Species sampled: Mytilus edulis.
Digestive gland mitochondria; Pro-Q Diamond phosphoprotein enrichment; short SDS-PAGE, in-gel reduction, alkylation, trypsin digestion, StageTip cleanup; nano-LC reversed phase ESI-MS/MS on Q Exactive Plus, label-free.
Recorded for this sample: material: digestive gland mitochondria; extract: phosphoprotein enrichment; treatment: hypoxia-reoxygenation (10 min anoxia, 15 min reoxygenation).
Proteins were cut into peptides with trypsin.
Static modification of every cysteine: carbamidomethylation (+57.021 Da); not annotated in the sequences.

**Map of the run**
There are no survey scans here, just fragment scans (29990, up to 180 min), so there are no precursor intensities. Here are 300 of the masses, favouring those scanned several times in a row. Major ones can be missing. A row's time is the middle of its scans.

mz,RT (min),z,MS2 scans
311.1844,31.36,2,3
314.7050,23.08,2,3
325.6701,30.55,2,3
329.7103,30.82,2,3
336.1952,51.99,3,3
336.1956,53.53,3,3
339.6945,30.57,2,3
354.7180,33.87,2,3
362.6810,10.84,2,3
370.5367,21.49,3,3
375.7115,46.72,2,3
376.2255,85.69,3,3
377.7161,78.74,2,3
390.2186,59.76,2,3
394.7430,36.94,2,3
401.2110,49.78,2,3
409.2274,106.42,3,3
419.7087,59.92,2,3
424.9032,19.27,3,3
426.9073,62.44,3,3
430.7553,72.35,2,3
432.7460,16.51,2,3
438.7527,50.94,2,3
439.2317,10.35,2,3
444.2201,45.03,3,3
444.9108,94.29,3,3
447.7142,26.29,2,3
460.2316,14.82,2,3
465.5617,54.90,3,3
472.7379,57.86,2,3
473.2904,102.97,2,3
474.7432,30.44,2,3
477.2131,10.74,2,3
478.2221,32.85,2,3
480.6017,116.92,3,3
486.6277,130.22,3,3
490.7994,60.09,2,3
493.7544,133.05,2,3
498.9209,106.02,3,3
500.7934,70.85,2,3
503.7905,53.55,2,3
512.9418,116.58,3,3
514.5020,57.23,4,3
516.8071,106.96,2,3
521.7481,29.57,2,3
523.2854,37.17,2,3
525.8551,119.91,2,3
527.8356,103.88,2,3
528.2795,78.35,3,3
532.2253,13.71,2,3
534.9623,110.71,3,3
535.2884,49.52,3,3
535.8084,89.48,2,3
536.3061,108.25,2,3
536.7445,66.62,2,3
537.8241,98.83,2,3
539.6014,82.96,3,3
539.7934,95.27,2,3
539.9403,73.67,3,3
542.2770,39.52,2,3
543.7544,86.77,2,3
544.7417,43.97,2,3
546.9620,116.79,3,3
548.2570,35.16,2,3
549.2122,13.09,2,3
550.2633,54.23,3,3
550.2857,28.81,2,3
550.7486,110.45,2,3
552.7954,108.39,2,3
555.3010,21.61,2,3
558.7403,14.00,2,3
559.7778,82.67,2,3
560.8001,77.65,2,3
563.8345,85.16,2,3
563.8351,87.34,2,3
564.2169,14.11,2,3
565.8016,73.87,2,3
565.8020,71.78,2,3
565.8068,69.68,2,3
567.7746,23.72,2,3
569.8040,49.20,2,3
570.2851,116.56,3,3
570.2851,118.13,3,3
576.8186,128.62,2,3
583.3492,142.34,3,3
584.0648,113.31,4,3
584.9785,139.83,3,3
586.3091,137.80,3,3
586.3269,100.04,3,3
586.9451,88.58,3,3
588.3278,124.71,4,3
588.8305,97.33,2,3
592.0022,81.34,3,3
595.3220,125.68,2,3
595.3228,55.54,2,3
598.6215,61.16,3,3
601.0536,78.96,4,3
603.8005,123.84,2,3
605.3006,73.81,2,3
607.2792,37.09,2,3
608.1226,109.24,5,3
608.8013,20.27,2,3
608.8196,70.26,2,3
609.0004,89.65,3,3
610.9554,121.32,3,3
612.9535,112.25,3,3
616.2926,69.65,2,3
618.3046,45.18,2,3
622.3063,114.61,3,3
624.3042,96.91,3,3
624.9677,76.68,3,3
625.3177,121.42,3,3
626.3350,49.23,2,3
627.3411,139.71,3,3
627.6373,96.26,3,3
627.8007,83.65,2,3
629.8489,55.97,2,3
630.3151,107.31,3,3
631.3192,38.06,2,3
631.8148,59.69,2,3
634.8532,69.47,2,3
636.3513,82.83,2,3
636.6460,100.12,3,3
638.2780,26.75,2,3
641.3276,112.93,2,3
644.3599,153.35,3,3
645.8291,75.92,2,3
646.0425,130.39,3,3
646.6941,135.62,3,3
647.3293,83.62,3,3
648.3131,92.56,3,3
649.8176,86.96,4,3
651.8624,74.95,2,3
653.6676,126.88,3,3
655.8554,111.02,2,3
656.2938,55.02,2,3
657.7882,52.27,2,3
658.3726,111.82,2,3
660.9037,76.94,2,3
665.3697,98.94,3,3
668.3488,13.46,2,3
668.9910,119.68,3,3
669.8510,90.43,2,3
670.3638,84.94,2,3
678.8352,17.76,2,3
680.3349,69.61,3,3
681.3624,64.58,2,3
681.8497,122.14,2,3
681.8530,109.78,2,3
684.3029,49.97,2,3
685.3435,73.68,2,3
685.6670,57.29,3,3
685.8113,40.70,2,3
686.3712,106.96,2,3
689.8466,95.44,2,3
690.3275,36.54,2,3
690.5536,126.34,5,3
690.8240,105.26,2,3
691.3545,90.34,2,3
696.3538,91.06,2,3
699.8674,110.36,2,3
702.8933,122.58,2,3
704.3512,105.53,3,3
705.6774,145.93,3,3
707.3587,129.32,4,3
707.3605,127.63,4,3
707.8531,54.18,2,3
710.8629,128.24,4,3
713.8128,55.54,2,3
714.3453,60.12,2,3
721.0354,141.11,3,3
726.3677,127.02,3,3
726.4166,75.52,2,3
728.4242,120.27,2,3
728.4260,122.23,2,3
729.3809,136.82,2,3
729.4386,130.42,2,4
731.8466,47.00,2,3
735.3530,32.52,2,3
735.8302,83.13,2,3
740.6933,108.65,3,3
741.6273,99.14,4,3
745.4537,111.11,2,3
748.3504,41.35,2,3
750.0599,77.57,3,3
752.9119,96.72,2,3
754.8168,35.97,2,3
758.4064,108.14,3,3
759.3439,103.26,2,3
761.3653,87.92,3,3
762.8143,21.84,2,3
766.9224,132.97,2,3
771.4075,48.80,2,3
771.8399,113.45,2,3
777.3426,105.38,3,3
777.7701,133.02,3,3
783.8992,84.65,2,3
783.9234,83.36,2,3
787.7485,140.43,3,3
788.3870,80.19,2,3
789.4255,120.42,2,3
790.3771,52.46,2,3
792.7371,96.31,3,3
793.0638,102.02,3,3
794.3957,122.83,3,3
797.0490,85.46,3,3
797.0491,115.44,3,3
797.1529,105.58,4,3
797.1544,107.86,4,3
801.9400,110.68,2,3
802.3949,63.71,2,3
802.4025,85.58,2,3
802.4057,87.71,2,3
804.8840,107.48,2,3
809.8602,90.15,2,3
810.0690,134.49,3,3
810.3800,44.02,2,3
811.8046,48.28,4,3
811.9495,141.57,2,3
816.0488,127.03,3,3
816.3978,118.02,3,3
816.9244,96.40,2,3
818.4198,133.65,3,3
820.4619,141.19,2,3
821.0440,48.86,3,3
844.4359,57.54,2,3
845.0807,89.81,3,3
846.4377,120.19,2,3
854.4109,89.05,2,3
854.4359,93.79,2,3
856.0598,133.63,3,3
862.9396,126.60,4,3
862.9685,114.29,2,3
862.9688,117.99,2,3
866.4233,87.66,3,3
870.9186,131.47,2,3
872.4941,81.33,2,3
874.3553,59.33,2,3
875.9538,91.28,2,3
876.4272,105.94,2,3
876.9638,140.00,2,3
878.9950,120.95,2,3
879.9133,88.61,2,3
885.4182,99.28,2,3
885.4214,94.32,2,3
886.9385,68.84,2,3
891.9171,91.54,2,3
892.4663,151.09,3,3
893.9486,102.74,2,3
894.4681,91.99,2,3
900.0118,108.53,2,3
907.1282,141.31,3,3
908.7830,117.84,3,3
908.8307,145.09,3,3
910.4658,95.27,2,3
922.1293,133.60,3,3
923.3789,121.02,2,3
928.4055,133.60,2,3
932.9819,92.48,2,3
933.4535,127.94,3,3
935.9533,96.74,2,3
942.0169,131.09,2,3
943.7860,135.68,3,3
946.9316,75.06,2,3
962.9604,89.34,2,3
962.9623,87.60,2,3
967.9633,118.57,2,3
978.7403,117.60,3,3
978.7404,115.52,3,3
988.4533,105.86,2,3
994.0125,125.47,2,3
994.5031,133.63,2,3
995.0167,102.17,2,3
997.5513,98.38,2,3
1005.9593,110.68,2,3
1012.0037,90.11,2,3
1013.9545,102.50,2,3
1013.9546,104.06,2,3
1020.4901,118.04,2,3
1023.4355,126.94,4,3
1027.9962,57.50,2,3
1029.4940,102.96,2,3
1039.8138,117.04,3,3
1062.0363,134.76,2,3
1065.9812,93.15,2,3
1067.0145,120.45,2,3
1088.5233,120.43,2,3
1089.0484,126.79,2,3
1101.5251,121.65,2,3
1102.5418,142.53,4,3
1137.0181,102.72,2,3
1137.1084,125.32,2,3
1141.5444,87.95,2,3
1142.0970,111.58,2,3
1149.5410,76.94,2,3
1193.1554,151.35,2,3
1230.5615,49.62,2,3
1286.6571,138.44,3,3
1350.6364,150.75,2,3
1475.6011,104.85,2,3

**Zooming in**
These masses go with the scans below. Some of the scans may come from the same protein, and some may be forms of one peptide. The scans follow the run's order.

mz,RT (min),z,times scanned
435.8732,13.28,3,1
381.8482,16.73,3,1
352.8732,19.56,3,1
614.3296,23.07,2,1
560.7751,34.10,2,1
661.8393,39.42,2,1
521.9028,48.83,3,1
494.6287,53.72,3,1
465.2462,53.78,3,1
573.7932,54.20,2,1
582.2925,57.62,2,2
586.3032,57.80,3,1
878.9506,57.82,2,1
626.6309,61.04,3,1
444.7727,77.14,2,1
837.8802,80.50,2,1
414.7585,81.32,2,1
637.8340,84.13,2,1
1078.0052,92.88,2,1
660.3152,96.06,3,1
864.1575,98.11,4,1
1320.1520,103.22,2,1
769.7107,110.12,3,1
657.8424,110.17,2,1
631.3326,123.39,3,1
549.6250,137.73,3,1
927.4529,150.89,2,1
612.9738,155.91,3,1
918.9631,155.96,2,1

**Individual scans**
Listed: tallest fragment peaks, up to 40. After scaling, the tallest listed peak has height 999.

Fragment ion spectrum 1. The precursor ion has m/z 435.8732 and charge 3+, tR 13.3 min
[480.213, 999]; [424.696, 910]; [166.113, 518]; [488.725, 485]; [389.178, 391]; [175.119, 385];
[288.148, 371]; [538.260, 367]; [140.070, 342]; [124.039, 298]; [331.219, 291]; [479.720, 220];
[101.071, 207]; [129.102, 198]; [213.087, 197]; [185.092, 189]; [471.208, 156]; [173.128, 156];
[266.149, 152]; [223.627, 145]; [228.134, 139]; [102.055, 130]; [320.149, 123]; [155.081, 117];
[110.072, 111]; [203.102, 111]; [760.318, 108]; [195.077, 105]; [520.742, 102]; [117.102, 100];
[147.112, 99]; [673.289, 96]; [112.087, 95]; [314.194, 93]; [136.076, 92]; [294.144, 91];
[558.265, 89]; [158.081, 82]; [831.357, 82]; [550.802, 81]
Fragment annotation:
101.071 → Imm-Q
102.055 → a1
112.087 → Imm-R-NH3
166.113 → y2^2
175.119 → y1
203.102 → a2
213.087 → b2-H2O
223.627 → y3^2
228.134 → int. VQ
288.148 → y4^2
314.194 → y2-NH3
331.219 → y2
389.178 → y6^2
424.696 → y7^2
479.720 → y8-H2O^2
480.213 → y8-NH3^2
488.725 → y8^2
538.260 → y9^2
558.265 → y4-NH3
673.289 → y5-NH3
760.318 → y6-NH3
831.357 → y7-NH3
ID: ETVQASDEDRR
Chance of being right: 0.99
Runners-up: -
Source protein: Paramyosin (MEDL_24660, A0A8S3RM96)

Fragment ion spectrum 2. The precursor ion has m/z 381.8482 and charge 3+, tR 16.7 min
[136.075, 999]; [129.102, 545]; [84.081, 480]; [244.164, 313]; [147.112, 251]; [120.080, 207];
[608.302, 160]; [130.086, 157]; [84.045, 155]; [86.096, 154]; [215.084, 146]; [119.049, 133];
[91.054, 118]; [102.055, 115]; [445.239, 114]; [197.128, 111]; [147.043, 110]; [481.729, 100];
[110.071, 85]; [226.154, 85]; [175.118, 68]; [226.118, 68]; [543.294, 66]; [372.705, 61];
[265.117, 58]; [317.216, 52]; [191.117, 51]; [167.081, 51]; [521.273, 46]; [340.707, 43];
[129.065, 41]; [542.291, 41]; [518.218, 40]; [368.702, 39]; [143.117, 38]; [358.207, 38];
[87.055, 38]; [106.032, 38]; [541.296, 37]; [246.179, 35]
Fragment annotation:
84.045 → Imm-E-H2O
84.081 → Imm-K-NH3
87.055 → Imm-N
102.055 → Imm-E
129.102 → y1-H2O
130.086 → y1-NH3
136.075 → Imm-Y
147.112 → y1
226.154 → y2-H2O
244.164 → y2
265.117 → a2
358.207 → y3
368.702 → y6^2
445.239 → y4
481.729 → y8-H2O^2
518.218 → b4-H2O
608.302 → y5
ID: YEDKYSNPK
Chance of being right: 0.99
Runners-up: -
Source protein: VPS13A_C (MEDL_35126, A0A8S3ST88)

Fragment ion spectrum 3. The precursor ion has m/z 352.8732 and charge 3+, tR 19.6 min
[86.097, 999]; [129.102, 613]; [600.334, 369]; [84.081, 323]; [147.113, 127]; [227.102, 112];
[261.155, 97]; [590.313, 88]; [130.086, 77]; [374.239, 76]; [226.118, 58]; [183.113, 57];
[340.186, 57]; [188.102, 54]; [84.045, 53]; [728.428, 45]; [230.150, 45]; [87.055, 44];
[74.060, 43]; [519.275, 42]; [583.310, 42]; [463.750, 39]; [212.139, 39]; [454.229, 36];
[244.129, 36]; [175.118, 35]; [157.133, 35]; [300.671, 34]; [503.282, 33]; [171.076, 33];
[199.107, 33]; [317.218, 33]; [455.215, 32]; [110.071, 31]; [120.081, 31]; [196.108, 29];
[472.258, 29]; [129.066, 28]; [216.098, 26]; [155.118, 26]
Fragment annotation:
74.060 → y1^2
84.045 → Imm-E-H2O
84.081 → Imm-K-NH3
86.097 → Imm-L/I
87.055 → Imm-N
129.102 → y1-H2O
130.086 → y1-NH3
147.113 → y1
188.102 → int. NT-CO
199.107 → int. PE-CO
212.139 → int. TK-H2O
216.098 → int. NT
227.102 → int. PE
230.150 → int. TK
244.129 → y2-NH3
261.155 → y2
300.671 → y5^2
340.186 → int. PEL
374.239 → y3
454.229 → int. PELN
463.750 → y8-NH3^2
472.258 → y8^2
503.282 → y4
583.310 → y5-NH3
600.334 → y5
728.428 → y6
ID: LNTKPELNK
Chance of being right: 0.99
Runners-up: -
Source protein: VPS13A_C (MEDL_35126, A0A8S3ST88)

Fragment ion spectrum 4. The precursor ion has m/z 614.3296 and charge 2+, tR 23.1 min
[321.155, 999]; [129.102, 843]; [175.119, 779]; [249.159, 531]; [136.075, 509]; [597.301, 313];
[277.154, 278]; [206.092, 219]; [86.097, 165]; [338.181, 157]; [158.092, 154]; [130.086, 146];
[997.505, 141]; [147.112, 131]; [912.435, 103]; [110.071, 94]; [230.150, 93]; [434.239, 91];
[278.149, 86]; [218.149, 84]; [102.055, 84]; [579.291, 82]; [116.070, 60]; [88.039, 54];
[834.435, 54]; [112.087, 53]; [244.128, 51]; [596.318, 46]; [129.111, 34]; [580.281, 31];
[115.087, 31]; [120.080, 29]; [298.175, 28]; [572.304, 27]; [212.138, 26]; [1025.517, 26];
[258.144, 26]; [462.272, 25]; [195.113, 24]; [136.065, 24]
Fragment annotation:
86.097 → Imm-L/I
88.039 → Imm-D
102.055 → Imm-E
129.102 → y1-H2O
130.086 → y1-NH3
136.075 → Imm-Y
147.112 → y1
212.138 → b2-H2O
218.149 → y2
230.150 → b2
462.272 → y4
834.435 → y7
997.505 → y8
ID: TKYDKELMAK via the M+1 peak
Chance of being right: 0.85
Runners-up: -
Source protein: Paramyosin (MEDL_24660, A0A8S3RM96)

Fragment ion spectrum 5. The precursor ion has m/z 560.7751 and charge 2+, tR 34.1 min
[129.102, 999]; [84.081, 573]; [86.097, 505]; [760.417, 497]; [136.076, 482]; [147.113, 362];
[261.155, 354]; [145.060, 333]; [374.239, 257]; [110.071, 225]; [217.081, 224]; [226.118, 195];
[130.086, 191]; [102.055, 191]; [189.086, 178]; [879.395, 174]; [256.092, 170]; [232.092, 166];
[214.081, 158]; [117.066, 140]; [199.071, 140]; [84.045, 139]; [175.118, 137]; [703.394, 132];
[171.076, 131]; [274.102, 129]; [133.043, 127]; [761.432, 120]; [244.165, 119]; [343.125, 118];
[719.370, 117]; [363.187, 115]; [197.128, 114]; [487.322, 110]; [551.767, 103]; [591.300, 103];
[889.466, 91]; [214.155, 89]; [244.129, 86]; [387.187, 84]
Fragment annotation:
84.045 → Imm-E-H2O
84.081 → Imm-K-NH3
86.097 → Imm-L/I
102.055 → Imm-E
117.066 → a2
129.102 → y1-H2O
130.086 → y1-NH3
145.060 → b2
147.113 → y1
189.086 → int. SE-CO
199.071 → int. SE-H2O
214.081 → b3-H2O
217.081 → int. SE
232.092 → b3
244.129 → y2-NH3
256.092 → int. GSE-H2O
261.155 → y2
274.102 → int. GSE
343.125 → b4-H2O
374.239 → y3
387.187 → int. GSEI
487.322 → y4
551.767 → precursor-H2O^2
703.394 → y6
760.417 → y7
889.466 → y8
ID: SGSEGSEILNK
Chance of being right: 0.90
Runners-up: -
Source protein: Uncharacterized protein (MEDL_6485, A0A8S3Q6Z5)

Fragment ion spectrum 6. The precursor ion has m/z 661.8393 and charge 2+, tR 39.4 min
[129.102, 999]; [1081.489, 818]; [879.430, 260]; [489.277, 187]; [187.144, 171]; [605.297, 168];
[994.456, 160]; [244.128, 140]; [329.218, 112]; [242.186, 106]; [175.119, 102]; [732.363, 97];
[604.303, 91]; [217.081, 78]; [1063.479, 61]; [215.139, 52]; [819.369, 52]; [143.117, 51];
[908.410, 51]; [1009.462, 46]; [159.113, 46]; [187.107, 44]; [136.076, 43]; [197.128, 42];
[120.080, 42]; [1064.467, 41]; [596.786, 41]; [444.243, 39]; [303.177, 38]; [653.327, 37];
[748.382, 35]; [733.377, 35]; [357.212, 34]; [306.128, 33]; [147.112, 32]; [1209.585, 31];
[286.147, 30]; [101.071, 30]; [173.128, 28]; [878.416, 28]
Fragment annotation:
101.071 → Imm-Q
120.080 → Imm-F
159.113 → int. SV-CO
175.119 → y1
187.107 → int. SV
242.186 → b2
286.147 → y2-NH3
303.177 → y2
329.218 → b3
444.243 → b4
489.277 → y4
596.786 → y10-NH3^2
604.303 → y5
605.297 → y10^2
653.327 → precursor-NH3^2
732.363 → y6
879.430 → y7
994.456 → y8
1063.479 → y9-H2O
1064.467 → y9-NH3
1081.489 → y9
1209.585 → y10
ID: LKSDFQDSVQR
Chance of being right: 0.99
Runners-up: -
Source protein: STX7 (MEDL_38127, A0A8S3T341)

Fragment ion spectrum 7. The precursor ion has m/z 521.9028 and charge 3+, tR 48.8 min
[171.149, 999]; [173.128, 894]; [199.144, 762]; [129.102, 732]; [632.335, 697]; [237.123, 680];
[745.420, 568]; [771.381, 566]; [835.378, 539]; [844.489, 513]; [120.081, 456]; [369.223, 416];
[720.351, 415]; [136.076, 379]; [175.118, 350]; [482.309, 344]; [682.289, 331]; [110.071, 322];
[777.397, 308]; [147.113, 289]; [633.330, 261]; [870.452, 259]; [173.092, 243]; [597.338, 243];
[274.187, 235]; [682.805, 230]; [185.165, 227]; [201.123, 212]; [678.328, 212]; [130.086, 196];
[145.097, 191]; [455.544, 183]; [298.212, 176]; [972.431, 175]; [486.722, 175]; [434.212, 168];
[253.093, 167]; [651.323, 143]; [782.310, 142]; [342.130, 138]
Fragment annotation:
110.071 → Imm-H
120.081 → Imm-F
173.128 → a2
175.118 → y1
201.123 → b2
274.187 → y2
486.722 → y8^2
682.289 → y11^2
720.351 → y6
835.378 → y7
972.431 → y8
ID: TVFEDHDSTEEVR
Chance of being right: 0.99
Runners-up: -
Source protein: ARHGAP29_45 (MEDL_67309, A0A8S3VDJ3)

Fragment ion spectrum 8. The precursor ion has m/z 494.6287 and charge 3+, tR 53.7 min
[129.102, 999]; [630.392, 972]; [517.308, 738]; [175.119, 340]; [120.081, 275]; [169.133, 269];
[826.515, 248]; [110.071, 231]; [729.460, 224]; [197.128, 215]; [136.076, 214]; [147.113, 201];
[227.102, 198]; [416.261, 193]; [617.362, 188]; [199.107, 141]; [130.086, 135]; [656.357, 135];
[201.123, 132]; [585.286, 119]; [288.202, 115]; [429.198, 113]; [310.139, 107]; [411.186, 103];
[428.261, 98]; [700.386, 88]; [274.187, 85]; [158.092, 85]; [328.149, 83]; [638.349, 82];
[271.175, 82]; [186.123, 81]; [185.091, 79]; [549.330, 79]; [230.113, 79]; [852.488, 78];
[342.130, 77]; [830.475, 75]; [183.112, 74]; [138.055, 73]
Fragment annotation:
158.092 → y1-NH3
169.133 → int. PV-CO
175.119 → y1
197.128 → int. PV
199.107 → int. TP
227.102 → int. PE
230.113 → int. TQ
271.175 → y2-NH3
288.202 → y2
310.139 → int. PET-H2O
328.149 → int. PET
416.261 → y3
429.198 → int. PETT
517.308 → y4
630.392 → y5
638.349 → b6-H2O
656.357 → b6
729.460 → y6
826.515 → y7
852.488 → b8
ID: VKPETTPVITQLR
Chance of being right: 0.98
Runners-up: -
Source protein: Cation-transporting ATPase (MEDL_62398, A0A8S3V981)

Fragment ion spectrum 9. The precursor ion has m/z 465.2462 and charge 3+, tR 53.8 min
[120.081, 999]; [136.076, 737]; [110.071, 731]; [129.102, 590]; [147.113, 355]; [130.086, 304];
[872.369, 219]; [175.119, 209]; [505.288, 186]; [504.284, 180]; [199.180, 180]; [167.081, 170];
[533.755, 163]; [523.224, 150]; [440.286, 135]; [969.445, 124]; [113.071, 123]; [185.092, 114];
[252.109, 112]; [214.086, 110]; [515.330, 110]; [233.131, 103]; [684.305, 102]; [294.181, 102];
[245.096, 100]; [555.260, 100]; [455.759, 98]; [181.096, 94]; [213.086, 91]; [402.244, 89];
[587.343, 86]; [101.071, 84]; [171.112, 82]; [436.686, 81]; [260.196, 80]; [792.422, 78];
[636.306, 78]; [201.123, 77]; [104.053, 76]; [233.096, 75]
Fragment annotation:
120.081 → Imm-F
129.102 → y1-H2O
130.086 → y1-NH3
147.113 → y1
199.180 → a2
533.755 → y9^2
969.445 → y8
ID: ILTPDEDKTFSK
Chance of being right: 0.90
Runners-up: -
Source protein: Ras-specific guanine nucleotide-releasing factor RalGPS2,Ras-specific guanine nucleotide-releasing factor RalGPS1 (MEDL_54625, A0A8S3UF23)

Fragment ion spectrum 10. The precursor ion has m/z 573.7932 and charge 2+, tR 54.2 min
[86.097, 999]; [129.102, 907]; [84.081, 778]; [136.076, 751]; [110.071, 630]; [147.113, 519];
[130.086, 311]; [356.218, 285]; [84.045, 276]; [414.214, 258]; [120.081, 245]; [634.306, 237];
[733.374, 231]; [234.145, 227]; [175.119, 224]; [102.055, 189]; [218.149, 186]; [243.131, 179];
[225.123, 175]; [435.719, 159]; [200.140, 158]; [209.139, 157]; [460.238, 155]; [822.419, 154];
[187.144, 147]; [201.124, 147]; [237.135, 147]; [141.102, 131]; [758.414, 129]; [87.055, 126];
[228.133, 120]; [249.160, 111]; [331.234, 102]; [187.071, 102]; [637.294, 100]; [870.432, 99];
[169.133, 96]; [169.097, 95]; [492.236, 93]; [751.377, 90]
Fragment annotation:
84.081 → Imm-K-NH3
86.097 → Imm-L/I
110.071 → Imm-H
129.102 → y1-H2O
130.086 → y1-NH3
136.076 → Imm-Y
147.113 → y1
209.139 → int. HV-CO
234.145 → y2
237.135 → int. HV
249.160 → a2
414.214 → b3
435.719 → y8^2
634.306 → y6
733.374 → y7
870.432 → y8
ID: YLHVLGDDSK
Chance of being right: 0.99
Runners-up: -
Source protein: Ndh1 (MEDL_9271, A0A8S3QIA2)

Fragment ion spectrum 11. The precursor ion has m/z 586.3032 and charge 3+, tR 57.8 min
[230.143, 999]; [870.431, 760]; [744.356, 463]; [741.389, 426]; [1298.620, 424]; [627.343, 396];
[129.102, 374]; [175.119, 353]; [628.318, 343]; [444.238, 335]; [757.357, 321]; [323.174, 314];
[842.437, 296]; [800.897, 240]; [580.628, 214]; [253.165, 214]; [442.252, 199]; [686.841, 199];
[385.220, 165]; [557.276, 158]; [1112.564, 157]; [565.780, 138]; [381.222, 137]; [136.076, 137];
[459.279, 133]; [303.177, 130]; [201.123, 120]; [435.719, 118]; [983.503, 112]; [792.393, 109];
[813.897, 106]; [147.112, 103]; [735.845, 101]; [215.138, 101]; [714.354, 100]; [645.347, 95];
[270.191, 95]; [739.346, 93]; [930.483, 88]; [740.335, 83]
Fragment annotation:
175.119 → y1
230.143 → y3^2
253.165 → b2-NH3
270.191 → b2
323.174 → y5^2
385.220 → b3
435.719 → b7^2
442.252 → y3-NH3
444.238 → y7^2
459.279 → y3
557.276 → y4-NH3
565.780 → y9^2
580.628 → precursor-NH3^3
627.343 → b5
628.318 → y5-NH3
645.347 → y5
686.841 → y11^2
735.845 → y12-NH3^2
741.389 → b6
744.356 → y12^2
757.357 → y6-NH3
813.897 → y13-NH3^2
842.437 → a7
870.431 → b7
983.503 → b8
1112.564 → b9
1298.620 → b11
ID: IRDLENELEADQRR
Chance of being right: 0.99
Runners-up: -
Source protein: Paramyosin (MEDL_24660, A0A8S3RM96)

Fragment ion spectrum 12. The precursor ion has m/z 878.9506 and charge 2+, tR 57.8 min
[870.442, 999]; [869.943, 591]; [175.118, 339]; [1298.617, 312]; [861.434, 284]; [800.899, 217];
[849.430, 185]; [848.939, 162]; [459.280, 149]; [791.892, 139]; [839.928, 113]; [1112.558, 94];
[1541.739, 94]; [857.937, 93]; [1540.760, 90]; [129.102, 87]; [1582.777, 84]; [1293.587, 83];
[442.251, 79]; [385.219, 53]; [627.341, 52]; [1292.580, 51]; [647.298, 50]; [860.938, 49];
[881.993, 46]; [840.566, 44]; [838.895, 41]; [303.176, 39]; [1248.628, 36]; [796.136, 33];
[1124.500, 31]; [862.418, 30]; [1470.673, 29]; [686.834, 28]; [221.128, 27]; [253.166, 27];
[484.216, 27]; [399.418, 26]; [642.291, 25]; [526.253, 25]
Same neutral mass as scan 11, at another charge and at about the same time. Shared peaks include scan 11's b3, b5, b9, b11, y1, y3 and y11^2.
Fragment annotation:
175.118 → y1
253.166 → b2-NH3
385.219 → b3
442.251 → y3-NH3
459.280 → y3
627.341 → b5
686.834 → y11^2
791.892 → b13^2
869.943 → precursor-H2O^2
870.442 → precursor-H2O^2 M+1
1112.558 → b9
1298.617 → b11
1470.673 → y12-NH3
1582.777 → b13
ID: IRDLENELEADQRR
Chance of being right: 0.90
Runners-up: -
Source protein: Paramyosin (MEDL_24660, A0A8S3RM96)

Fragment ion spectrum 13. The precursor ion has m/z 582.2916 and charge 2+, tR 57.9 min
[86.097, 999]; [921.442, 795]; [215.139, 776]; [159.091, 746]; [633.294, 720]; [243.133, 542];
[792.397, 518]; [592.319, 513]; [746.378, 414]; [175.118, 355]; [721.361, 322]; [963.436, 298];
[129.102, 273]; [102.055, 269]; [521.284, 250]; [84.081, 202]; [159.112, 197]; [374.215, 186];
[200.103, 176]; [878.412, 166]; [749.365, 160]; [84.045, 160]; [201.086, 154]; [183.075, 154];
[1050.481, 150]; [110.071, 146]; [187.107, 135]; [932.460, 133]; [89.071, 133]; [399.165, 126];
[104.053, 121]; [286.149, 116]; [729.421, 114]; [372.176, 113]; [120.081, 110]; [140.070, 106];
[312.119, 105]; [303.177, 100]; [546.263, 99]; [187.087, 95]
Fragment annotation:
84.045 → Imm-E-H2O
86.097 → Imm-L/I
102.055 → Imm-E
120.081 → Imm-F
175.118 → y1
183.075 → int. EA-H2O
200.103 → int. AQ
201.086 → int. EA
215.139 → a2
243.133 → b2
286.149 → y2-NH3
303.177 → y2
372.176 → b3
374.215 → y3
521.284 → y4
592.319 → y5
721.361 → y6
792.397 → y7
921.442 → y8
1050.481 → y9
ID: LEEAEAFAQR
Chance of being right: 0.90
Runners-up: -
Source protein: Paramyosin (MEDL_24660, A0A8S3RM96)

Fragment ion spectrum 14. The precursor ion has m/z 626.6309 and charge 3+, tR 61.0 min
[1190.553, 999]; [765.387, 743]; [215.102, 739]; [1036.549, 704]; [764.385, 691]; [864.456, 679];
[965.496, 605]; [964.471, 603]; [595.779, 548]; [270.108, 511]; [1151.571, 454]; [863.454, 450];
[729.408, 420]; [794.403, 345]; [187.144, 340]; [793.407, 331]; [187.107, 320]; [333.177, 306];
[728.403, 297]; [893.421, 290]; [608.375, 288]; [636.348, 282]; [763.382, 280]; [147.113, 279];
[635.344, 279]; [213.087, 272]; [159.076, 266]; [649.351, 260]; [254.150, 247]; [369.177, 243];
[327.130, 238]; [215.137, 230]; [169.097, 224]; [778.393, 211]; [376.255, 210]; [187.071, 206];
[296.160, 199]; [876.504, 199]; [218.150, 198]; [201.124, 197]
Fragment annotation:
147.113 → y1
187.144 → a2
215.137 → b2
254.150 → b3-H2O
270.108 → int. GPD
376.255 → y3
595.779 → y11^2
649.351 → y6
778.393 → y7
893.421 → y8
1190.553 → y11
ID: ITGFGPDPEADETGDTKK
Chance of being right: 0.90
Runners-up: -
Source protein: CSK (MEDL_34443, A0A8S3SHB1)

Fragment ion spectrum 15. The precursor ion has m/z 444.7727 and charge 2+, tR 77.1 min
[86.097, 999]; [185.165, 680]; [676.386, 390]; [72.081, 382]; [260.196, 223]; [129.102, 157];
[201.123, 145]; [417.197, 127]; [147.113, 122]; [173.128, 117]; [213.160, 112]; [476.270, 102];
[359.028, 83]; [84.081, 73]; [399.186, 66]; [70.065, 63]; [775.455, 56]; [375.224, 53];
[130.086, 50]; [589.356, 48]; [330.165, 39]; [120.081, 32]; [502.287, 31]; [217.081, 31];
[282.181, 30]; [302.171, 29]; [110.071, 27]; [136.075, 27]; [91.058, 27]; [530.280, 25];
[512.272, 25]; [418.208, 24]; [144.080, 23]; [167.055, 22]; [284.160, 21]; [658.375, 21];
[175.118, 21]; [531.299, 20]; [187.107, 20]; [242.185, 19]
Fragment annotation:
72.081 → Imm-V
84.081 → Imm-K-NH3
86.097 → Imm-L/I
129.102 → y1-H2O
130.086 → y1-NH3
147.113 → y1
173.128 → int. SL-CO
185.165 → a2
187.107 → int. VS
201.123 → int. SL
213.160 → b2
217.081 → int. TD
242.185 → y2-H2O
260.196 → y2
282.181 → b3-H2O
284.160 → int. SLT-H2O
302.171 → int. SLT
330.165 → int. LTD
375.224 → y3
417.197 → int. SLTD
476.270 → y4
589.356 → y5
658.375 → y6-H2O
676.386 → y6
775.455 → y7
ID: LVSLTDLK
Chance of being right: 0.99
Runners-up: -
Source protein: Alpha-amylase (MEDL_62672, A0A8S3V3S9)

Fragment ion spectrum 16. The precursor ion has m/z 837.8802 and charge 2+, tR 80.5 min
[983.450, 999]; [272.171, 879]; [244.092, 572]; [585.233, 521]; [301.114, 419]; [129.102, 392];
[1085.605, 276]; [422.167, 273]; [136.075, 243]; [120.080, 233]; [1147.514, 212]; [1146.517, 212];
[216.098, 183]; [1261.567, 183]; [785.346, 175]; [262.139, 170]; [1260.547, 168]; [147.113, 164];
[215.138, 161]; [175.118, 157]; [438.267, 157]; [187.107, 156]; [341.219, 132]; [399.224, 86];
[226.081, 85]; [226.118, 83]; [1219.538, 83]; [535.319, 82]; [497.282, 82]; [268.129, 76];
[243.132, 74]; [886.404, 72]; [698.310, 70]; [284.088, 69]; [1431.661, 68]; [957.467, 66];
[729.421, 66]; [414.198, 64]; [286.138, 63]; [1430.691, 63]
Fragment annotation:
129.102 → y1-H2O
136.075 → Imm-Y
147.113 → y1
216.098 → a2
226.081 → b2-H2O
244.092 → b2
262.139 → y2
268.129 → int. PTS-H2O
284.088 → b3-NH3
286.138 → int. PTS
301.114 → b3
399.224 → int. PTSI
414.198 → b4
422.167 → y3
585.233 → y4
698.310 → y5
785.346 → y6
886.404 → y7
983.450 → y8
1146.517 → y9
1147.514 → y9 M+1
1260.547 → y10
ID: NEGLNYPTSIYCDK via the M+1 peak
Chance of being right: 0.99
Runners-up: -
Source protein: Uncharacterized protein (MEDL_6485, A0A8S3Q6Z5)

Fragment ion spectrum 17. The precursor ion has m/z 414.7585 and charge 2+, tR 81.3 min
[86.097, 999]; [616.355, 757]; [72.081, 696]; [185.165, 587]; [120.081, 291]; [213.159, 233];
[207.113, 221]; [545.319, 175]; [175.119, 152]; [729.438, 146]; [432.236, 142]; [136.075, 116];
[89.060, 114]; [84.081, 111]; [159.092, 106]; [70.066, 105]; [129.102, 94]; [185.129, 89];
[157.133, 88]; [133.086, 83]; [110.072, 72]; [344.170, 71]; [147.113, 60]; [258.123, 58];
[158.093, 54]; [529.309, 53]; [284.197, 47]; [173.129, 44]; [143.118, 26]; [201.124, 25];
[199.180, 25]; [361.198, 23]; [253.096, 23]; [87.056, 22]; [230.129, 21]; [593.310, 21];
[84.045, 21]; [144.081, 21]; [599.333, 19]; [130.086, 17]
Fragment annotation:
72.081 → Imm-V
86.097 → Imm-L/I
157.133 → int. LA-CO
158.093 → y1-NH3
159.092 → Imm-W
175.119 → y1
185.129 → int. LA
185.165 → a2
213.159 → b2
230.129 → int. AW-CO
258.123 → int. AW
284.197 → b3
344.170 → y2-NH3
361.198 → y2
432.236 → y3
545.319 → y4
599.333 → y5-NH3
616.355 → y5
729.438 → y6
ID: VLALAWR
Chance of being right: 0.99
Runners-up: -
Source protein: Cation-transporting ATPase (MEDL_62398, A0A8S3V981)

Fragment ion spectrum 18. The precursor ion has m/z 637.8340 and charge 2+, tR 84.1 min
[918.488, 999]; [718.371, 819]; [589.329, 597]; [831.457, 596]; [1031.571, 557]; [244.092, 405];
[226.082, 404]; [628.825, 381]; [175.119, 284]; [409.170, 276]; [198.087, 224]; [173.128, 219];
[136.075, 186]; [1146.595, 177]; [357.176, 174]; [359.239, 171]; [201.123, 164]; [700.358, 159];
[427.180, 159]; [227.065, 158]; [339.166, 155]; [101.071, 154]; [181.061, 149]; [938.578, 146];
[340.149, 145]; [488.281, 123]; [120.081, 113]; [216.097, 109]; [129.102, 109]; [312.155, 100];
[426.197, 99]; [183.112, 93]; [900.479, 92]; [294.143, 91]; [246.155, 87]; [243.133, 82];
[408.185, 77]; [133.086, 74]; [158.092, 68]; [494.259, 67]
Fragment annotation:
101.071 → a1
158.092 → y1-NH3
173.128 → int. LS-CO
175.119 → y1
183.112 → int. LS-H2O
201.123 → int. LS
216.097 → a2
226.082 → b2-H2O
227.065 → b2-NH3
243.133 → int. LE
244.092 → b2
246.155 → y2
339.166 → b3-H2O
340.149 → b3-NH3
357.176 → b3
359.239 → y3
426.197 → b4-H2O
427.180 → b4-NH3
488.281 → y4
589.329 → y5
628.825 → precursor-H2O^2
700.358 → y6-H2O
718.371 → y6
831.457 → y7
900.479 → y8-H2O
918.488 → y8
1031.571 → y9
1146.595 → y10
ID: QDLSLETELAR
Chance of being right: 0.99
Runners-up: -
Source protein: CSK (MEDL_34443, A0A8S3SHB1)

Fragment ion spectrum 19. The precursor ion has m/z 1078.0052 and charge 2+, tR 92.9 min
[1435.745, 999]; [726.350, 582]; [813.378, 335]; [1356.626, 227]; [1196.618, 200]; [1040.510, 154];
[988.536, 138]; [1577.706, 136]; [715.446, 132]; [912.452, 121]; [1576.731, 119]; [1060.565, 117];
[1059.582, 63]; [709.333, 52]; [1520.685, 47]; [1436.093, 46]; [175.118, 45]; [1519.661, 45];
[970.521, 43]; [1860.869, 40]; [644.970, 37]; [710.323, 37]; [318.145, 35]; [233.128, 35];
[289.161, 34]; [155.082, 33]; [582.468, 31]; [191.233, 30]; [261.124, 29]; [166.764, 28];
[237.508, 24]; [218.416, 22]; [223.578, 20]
Fragment annotation:
155.082 → int. GP
175.118 → y1
233.128 → int. PY-CO
261.124 → int. PY
289.161 → y2
318.145 → int. GPY
709.333 → y6-NH3
726.350 → y6
813.378 → y7
912.452 → y8
1040.510 → y9
1356.626 → y12
1576.731 → y14
ID: FLGPYGYCGVQVSPPNENR via the M+1 peak
Chance of being right: 0.99
Runners-up: -
Source protein: Alpha-amylase (MEDL_62672, A0A8S3V3S9)

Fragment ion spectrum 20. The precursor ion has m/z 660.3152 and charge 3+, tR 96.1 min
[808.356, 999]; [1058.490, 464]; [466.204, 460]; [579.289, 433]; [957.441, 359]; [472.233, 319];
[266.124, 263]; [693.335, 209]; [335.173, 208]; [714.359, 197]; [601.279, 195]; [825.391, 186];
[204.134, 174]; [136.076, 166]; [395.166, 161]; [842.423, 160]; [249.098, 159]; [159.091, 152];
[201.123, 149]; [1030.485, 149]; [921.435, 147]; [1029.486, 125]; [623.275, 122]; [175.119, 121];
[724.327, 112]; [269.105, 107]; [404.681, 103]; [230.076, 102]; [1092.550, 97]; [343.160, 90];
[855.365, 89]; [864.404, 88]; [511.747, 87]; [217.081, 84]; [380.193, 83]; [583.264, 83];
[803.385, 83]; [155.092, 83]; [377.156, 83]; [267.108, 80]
Fragment annotation:
204.134 → y2
217.081 → int. TD
230.076 → int. ND
249.098 → b2-NH3
266.124 → b2
267.108 → int. EH
269.105 → int. HM
335.173 → y3
343.160 → int. LND
377.156 → b3-H2O
380.193 → int. LEH
395.166 → b3
404.681 → b7^2
466.204 → b4
472.233 → y4
511.747 → b9^2
579.289 → b5
583.264 → y5-H2O
601.279 → y5
693.335 → b6
714.359 → y6
808.356 → b7
825.391 → y7-NH3
842.423 → y7
921.435 → b8
957.441 → y8
1058.490 → y9
ID: HQEALNDLTDQLEHMGK
Chance of being right: 0.99
Runners-up: -
Source protein: Paramyosin (MEDL_24660, A0A8S3RM96)

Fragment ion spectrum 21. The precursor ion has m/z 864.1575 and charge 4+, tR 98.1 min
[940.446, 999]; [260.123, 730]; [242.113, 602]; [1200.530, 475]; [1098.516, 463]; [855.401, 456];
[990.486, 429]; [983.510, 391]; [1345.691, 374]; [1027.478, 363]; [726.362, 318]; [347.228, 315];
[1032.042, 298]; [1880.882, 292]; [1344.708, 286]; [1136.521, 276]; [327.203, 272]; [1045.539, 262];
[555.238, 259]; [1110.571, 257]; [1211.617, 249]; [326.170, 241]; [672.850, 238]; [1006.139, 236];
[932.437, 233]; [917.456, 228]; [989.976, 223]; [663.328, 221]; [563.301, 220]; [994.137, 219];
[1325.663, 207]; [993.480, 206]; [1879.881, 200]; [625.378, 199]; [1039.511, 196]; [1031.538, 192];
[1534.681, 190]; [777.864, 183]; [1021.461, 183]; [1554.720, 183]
Fragment annotation:
242.113 → b3-H2O
260.123 → b3
326.170 → int. PVE
347.228 → y3
555.238 → int. PVEND
563.301 → y5
663.328 → y11^2
726.362 → y6
777.864 → y13^2
855.401 → y7
940.446 → y16^2
983.510 → y8
989.976 → y17^2
1039.511 → y18^2
1098.516 → y9
1211.617 → y10
1325.663 → y11
1554.720 → y13
1879.881 → y16
1880.882 → y16 M+1
ID: TGTLTEDGLDM[+15.9949]HSVVPVENDNLDKEYTDLSK via the M+2 peak
Chance of being right: 0.90
Runners-up: -
Source protein: Cation-transporting ATPase (MEDL_62398, A0A8S3V981)

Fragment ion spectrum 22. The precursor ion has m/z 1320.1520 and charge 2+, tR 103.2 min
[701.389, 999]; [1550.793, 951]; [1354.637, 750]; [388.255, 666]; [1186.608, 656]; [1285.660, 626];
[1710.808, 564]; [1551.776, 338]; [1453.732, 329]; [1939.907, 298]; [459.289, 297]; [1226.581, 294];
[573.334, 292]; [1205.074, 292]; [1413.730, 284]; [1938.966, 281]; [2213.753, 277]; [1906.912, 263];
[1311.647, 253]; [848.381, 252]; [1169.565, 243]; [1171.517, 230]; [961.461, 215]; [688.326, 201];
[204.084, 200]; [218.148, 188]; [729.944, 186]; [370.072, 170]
Fragment annotation:
218.148 → y2
388.255 → y4
459.289 → y5
573.334 → y6
701.389 → y8
848.381 → b7
961.461 → b8
1169.565 → y12-NH3
1186.608 → y12
1226.581 → b10
1285.660 → y13
1311.647 → precursor-NH3^2
1354.637 → b11
1413.730 → y14
1550.793 → y15
1710.808 → b14
ID: LTQENFDLQHQVQELDGANAGLAK
Chance of being right: 0.99
Runners-up: -
Source protein: Paramyosin (MEDL_24660, A0A8S3RM96)

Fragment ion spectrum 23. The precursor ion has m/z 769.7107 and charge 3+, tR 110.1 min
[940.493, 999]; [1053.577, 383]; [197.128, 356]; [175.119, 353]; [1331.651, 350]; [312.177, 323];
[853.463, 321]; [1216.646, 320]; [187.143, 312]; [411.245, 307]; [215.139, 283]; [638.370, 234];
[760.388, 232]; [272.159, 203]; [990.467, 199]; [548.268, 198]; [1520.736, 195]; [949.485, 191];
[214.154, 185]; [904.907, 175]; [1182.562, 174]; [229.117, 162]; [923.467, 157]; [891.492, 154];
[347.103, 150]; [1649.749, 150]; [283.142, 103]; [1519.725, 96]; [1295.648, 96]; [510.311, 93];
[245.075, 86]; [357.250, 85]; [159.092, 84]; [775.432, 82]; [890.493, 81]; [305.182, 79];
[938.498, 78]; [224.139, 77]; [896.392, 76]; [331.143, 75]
Fragment annotation:
175.119 → y1
187.143 → a2
197.128 → b2-H2O
215.139 → b2
272.159 → int. TLG
312.177 → y2
331.143 → int. GIC
347.103 → int. CEG
411.245 → y3
510.311 → y4
638.370 → y5
853.463 → y7
896.392 → y15-NH3^2
904.907 → y15^2
923.467 → y8-NH3
940.493 → y8
1053.577 → y9
1216.646 → y10
1519.725 → y13
1520.736 → y13 M+1
ID: ITLGICEGMDYLSSQQVVHR via the M+1 peak
Chance of being right: 0.99
Runners-up: -
Source protein: CSK (MEDL_34443, A0A8S3SHB1)

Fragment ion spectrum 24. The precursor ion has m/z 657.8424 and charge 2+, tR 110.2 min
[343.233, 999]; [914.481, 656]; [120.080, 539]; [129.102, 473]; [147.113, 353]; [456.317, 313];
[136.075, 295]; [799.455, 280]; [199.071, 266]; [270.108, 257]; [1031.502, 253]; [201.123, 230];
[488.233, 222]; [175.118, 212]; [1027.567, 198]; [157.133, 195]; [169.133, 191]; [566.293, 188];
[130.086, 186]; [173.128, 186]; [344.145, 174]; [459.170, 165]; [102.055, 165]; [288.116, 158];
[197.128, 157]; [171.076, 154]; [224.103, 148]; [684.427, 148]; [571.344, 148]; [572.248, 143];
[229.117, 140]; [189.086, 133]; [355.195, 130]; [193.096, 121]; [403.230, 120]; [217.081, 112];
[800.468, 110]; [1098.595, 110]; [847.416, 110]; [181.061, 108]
Fragment annotation:
102.055 → a1
129.102 → y1-H2O
130.086 → y1-NH3
147.113 → y1
169.133 → int. PV-CO
189.086 → a2
197.128 → int. PV
199.071 → b2-H2O
201.123 → int. LD-CO
217.081 → b2
229.117 → int. LD
270.108 → b3-H2O
288.116 → b3
343.233 → y3
344.145 → int. LDD
456.317 → y4
459.170 → int. DDLD
571.344 → y5
684.427 → y6
799.455 → y7
914.481 → y8
1027.567 → y9
1098.595 → y10
ID: ESALDDLDLPVK
Chance of being right: 0.99
Runners-up: -
Source protein: VPS13A_C (MEDL_35126, A0A8S3ST88)

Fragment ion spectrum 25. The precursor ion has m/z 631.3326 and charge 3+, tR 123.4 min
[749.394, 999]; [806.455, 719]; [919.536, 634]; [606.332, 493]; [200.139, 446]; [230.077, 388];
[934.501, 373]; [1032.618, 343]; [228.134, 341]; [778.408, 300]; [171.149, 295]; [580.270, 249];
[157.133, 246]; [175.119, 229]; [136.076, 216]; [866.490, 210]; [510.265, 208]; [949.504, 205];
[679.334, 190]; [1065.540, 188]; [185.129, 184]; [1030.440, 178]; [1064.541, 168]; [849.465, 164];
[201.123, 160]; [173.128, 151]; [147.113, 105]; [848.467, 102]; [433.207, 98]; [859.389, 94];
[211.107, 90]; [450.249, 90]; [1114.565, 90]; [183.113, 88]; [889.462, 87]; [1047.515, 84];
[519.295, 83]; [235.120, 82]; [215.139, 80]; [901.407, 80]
Fragment annotation:
136.076 → Imm-Y
157.133 → a2
175.119 → y1
185.129 → b2
228.134 → int. GVA
450.249 → y4
606.332 → y6
806.455 → y8
859.389 → b7
889.462 → y16^2
919.536 → y9
1032.618 → y10
ID: IAEYMNHLISIGVAGFR via the M+1 peak
Chance of being right: 0.95
Runners-up: -
Source protein: Alpha-amylase (MEDL_62672, A0A8S3V3S9)

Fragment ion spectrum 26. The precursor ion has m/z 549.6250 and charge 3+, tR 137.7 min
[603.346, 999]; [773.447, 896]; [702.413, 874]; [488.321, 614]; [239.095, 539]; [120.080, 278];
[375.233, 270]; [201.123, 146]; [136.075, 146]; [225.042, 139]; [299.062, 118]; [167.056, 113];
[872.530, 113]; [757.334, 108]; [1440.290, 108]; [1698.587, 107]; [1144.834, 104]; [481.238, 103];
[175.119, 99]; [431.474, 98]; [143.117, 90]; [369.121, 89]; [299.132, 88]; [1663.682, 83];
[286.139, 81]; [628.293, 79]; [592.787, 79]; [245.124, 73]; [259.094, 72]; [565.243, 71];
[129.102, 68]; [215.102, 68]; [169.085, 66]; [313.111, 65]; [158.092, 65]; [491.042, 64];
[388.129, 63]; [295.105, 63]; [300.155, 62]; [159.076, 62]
Fragment annotation:
158.092 → y1-NH3
159.076 → b2
175.119 → y1
201.123 → int. SI
215.102 → int. VD
245.124 → y2-NH3
259.094 → int. EE
286.139 → int. AVD
299.132 → b4-H2O
300.155 → int. EVA
375.233 → y3
488.321 → y4
603.346 → y5
628.293 → b7-H2O
702.413 → y6
757.334 → b8-H2O
773.447 → y7
872.530 → y8
ID: TGSASIEEVAVDILSR
Chance of being right: 0.99
Runners-up: -
Source protein: Cation-transporting ATPase (MEDL_62398, A0A8S3V981)

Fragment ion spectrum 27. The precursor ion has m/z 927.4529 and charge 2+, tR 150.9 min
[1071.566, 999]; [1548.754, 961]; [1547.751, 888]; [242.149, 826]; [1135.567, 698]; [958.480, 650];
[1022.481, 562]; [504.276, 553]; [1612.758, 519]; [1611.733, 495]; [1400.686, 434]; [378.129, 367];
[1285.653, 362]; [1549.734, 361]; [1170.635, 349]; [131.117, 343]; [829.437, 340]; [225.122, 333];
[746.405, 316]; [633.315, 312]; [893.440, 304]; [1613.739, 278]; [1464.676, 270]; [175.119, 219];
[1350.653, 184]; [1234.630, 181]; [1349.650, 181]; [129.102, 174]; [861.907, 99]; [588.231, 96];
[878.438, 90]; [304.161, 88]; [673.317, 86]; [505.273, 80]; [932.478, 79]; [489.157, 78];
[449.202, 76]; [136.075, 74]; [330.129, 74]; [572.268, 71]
Fragment annotation:
175.119 → y1
225.122 → b2-NH3
242.149 → b2
304.161 → y2
330.129 → int. DDV
378.129 → int. FDD
504.276 → y4
633.315 → y5
746.405 → y6
829.437 → y7-CH4SO
861.907 → y14-NH3^2
893.440 → y7
958.480 → y8-CH4SO
1022.481 → y8
1071.566 → y9-CH4SO
1135.567 → y9
1170.635 → y10-CH4SO
1234.630 → y10
1285.653 → y11-CH4SO
1349.650 → b11
1350.653 → b11 M+1
1400.686 → y12-CH4SO
1464.676 → y12
1547.751 → y13-CH4SO
1548.754 → y13-CH4SO M+1
1549.734 → b13
1611.733 → y13
ID: LQFDDVLEM[+15.9949]LESLER via the M+1 peak
Chance of being right: 0.99
Runners-up: -
Source protein: VPS13A_C (MEDL_35126, A0A8S3ST88)

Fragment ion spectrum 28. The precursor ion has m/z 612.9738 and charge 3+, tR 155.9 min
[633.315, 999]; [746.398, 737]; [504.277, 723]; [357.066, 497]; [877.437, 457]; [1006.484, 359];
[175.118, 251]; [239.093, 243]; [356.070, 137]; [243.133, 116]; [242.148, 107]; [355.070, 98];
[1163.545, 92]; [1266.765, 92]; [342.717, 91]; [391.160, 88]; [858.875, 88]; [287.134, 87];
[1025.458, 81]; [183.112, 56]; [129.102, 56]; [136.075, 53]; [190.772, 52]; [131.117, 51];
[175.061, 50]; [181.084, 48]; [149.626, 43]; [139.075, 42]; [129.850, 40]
Fragment annotation:
175.118 → y1
242.148 → b2
243.133 → int. LE
287.134 → y2-NH3
391.160 → int. QFD
504.277 → y4
633.315 → y5
746.398 → y6
877.437 → y7
1006.484 → y8
ID: LQFDDVLEMLESLER
Chance of being right: 0.99
Runners-up: -
Source protein: VPS13A_C (MEDL_35126, A0A8S3ST88)

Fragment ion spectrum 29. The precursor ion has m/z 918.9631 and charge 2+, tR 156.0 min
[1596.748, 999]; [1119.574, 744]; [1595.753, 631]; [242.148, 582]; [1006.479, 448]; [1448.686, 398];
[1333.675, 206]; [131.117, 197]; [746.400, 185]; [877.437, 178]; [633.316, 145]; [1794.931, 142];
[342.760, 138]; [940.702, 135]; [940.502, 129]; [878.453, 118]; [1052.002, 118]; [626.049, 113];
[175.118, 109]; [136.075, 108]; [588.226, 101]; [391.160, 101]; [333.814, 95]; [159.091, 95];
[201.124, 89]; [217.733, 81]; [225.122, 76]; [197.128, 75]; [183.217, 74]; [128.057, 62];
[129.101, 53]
The same neutral mass as scan 28, at another charge and at about the same time. Recurring here: scan 28's b2, y1, y5, y6, y7 and y8.
Fragment annotation:
175.118 → y1
201.124 → int. SL
225.122 → b2-NH3
242.148 → b2
391.160 → int. QFD
633.316 → y5
746.400 → y6
877.437 → y7
1006.479 → y8
1119.574 → y9
1448.686 → y12
1595.753 → y13
1596.748 → y13 M+1
ID: LQFDDVLEMLESLER
Chance of being right: 0.90
Runners-up: -
Source protein: VPS13A_C (MEDL_35126, A0A8S3ST88)

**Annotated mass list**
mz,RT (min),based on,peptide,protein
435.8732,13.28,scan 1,ETVQASDEDRR,Paramyosin (A0A8S3RM96)
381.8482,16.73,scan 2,YEDKYSNPK,VPS13A_C (A0A8S3ST88)
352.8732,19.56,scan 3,LNTKPELNK,VPS13A_C (A0A8S3ST88)
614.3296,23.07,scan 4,TKYDKELMAK via the M+1 peak,Paramyosin (A0A8S3RM96)
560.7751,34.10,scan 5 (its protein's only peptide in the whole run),SGSEGSEILNK,Uncharacterized protein (A0A8S3Q6Z5) (rests on one peptide)
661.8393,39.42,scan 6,LKSDFQDSVQR,STX7 (A0A8S3T341)
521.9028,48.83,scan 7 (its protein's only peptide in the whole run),TVFEDHDSTEEVR,ARHGAP29_45 (A0A8S3VDJ3) (rests on one peptide)
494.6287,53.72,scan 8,VKPETTPVITQLR,Cation-transporting ATPase (A0A8S3V981)
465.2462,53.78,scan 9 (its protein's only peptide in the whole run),ILTPDEDKTFSK,"Ras-specific guanine nucleotide-releasing factor RalGPS2,Ras-specific guanine nucleotide-releasing factor RalGPS1 (A0A8S3UF23) (rests on one peptide)"
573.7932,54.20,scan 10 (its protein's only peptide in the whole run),YLHVLGDDSK,Ndh1 (A0A8S3QIA2) (rests on one peptide)
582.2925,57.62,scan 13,LEEAEAFAQR,Paramyosin (A0A8S3RM96)
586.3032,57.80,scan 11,IRDLENELEADQRR,Paramyosin (A0A8S3RM96)
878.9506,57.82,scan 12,IRDLENELEADQRR,Paramyosin (A0A8S3RM96)
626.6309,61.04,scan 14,ITGFGPDPEADETGDTKK,CSK (A0A8S3SHB1)
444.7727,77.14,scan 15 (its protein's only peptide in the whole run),LVSLTDLK,Alpha-amylase (A0A8S3V3S9) (rests on one peptide)
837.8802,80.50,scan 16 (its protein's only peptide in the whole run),NEGLNYPTSIYCDK via the M+1 peak,Uncharacterized protein (A0A8S3Q6Z5) (rests on one peptide)
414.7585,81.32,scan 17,VLALAWR,Cation-transporting ATPase (A0A8S3V981)
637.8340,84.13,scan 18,QDLSLETELAR,CSK (A0A8S3SHB1)
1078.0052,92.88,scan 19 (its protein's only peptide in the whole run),FLGPYGYCGVQVSPPNENR via the M+1 peak,Alpha-amylase (A0A8S3V3S9) (rests on one peptide)
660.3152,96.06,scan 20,HQEALNDLTDQLEHMGK,Paramyosin (A0A8S3RM96)
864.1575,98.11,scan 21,TGTLTEDGLDM[+15.9949]HSVVPVENDNLDKEYTDLSK via the M+2 peak,Cation-transporting ATPase (A0A8S3V981)
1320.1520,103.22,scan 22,LTQENFDLQHQVQELDGANAGLAK,Paramyosin (A0A8S3RM96)
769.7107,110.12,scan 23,ITLGICEGMDYLSSQQVVHR via the M+1 peak,CSK (A0A8S3SHB1)
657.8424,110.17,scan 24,ESALDDLDLPVK,VPS13A_C (A0A8S3ST88)
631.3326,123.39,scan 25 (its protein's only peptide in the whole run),IAEYMNHLISIGVAGFR via the M+1 peak,Alpha-amylase (A0A8S3V3S9) (rests on one peptide)
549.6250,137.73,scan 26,TGSASIEEVAVDILSR,Cation-transporting ATPase (A0A8S3V981)
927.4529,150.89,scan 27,LQFDDVLEM[+15.9949]LESLER via the M+1 peak,VPS13A_C (A0A8S3ST88)
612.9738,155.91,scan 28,LQFDDVLEMLESLER,VPS13A_C (A0A8S3ST88)
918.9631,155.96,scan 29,LQFDDVLEMLESLER,VPS13A_C (A0A8S3ST88)

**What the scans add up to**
- Scans 1, 4, 11, 12, 13, 20 and 22: 6 peptides of Paramyosin (MEDL_24660, A0A8S3RM96). These scans cover residues 122-138, 206-229, 299-308, 724-733, 746-759 and 776-786 of its 869 residues.
- Scans 2, 3, 24, 27, 28 and 29: 4 peptides of VPS13A_C (MEDL_35126, A0A8S3ST88). These scans cover residues 45-56, 198-206, 299-307 and 329-343 of its 427 residues.
- Scans 5 and 16: 2 peptides of Uncharacterized protein (MEDL_6485, A0A8S3Q6Z5). These scans cover residues 372-396 of its 419 residues.
- Scans 8, 17, 21 and 26: 4 peptides of Cation-transporting ATPase (MEDL_62398, A0A8S3V981). These scans cover residues 505-535, 679-685, 720-732 and 796-811 of its 1388 residues.
- Scans 14, 18 and 23: 3 peptides of CSK (MEDL_34443, A0A8S3SHB1). These scans cover residues 527-537, 600-619 and 636-653 of its 772 residues.
- Scans 15, 19 and 25: 3 peptides of Alpha-amylase (MEDL_62672, A0A8S3V3S9). These scans cover residues 319-337, 449-456 and 466-482 of its 780 residues.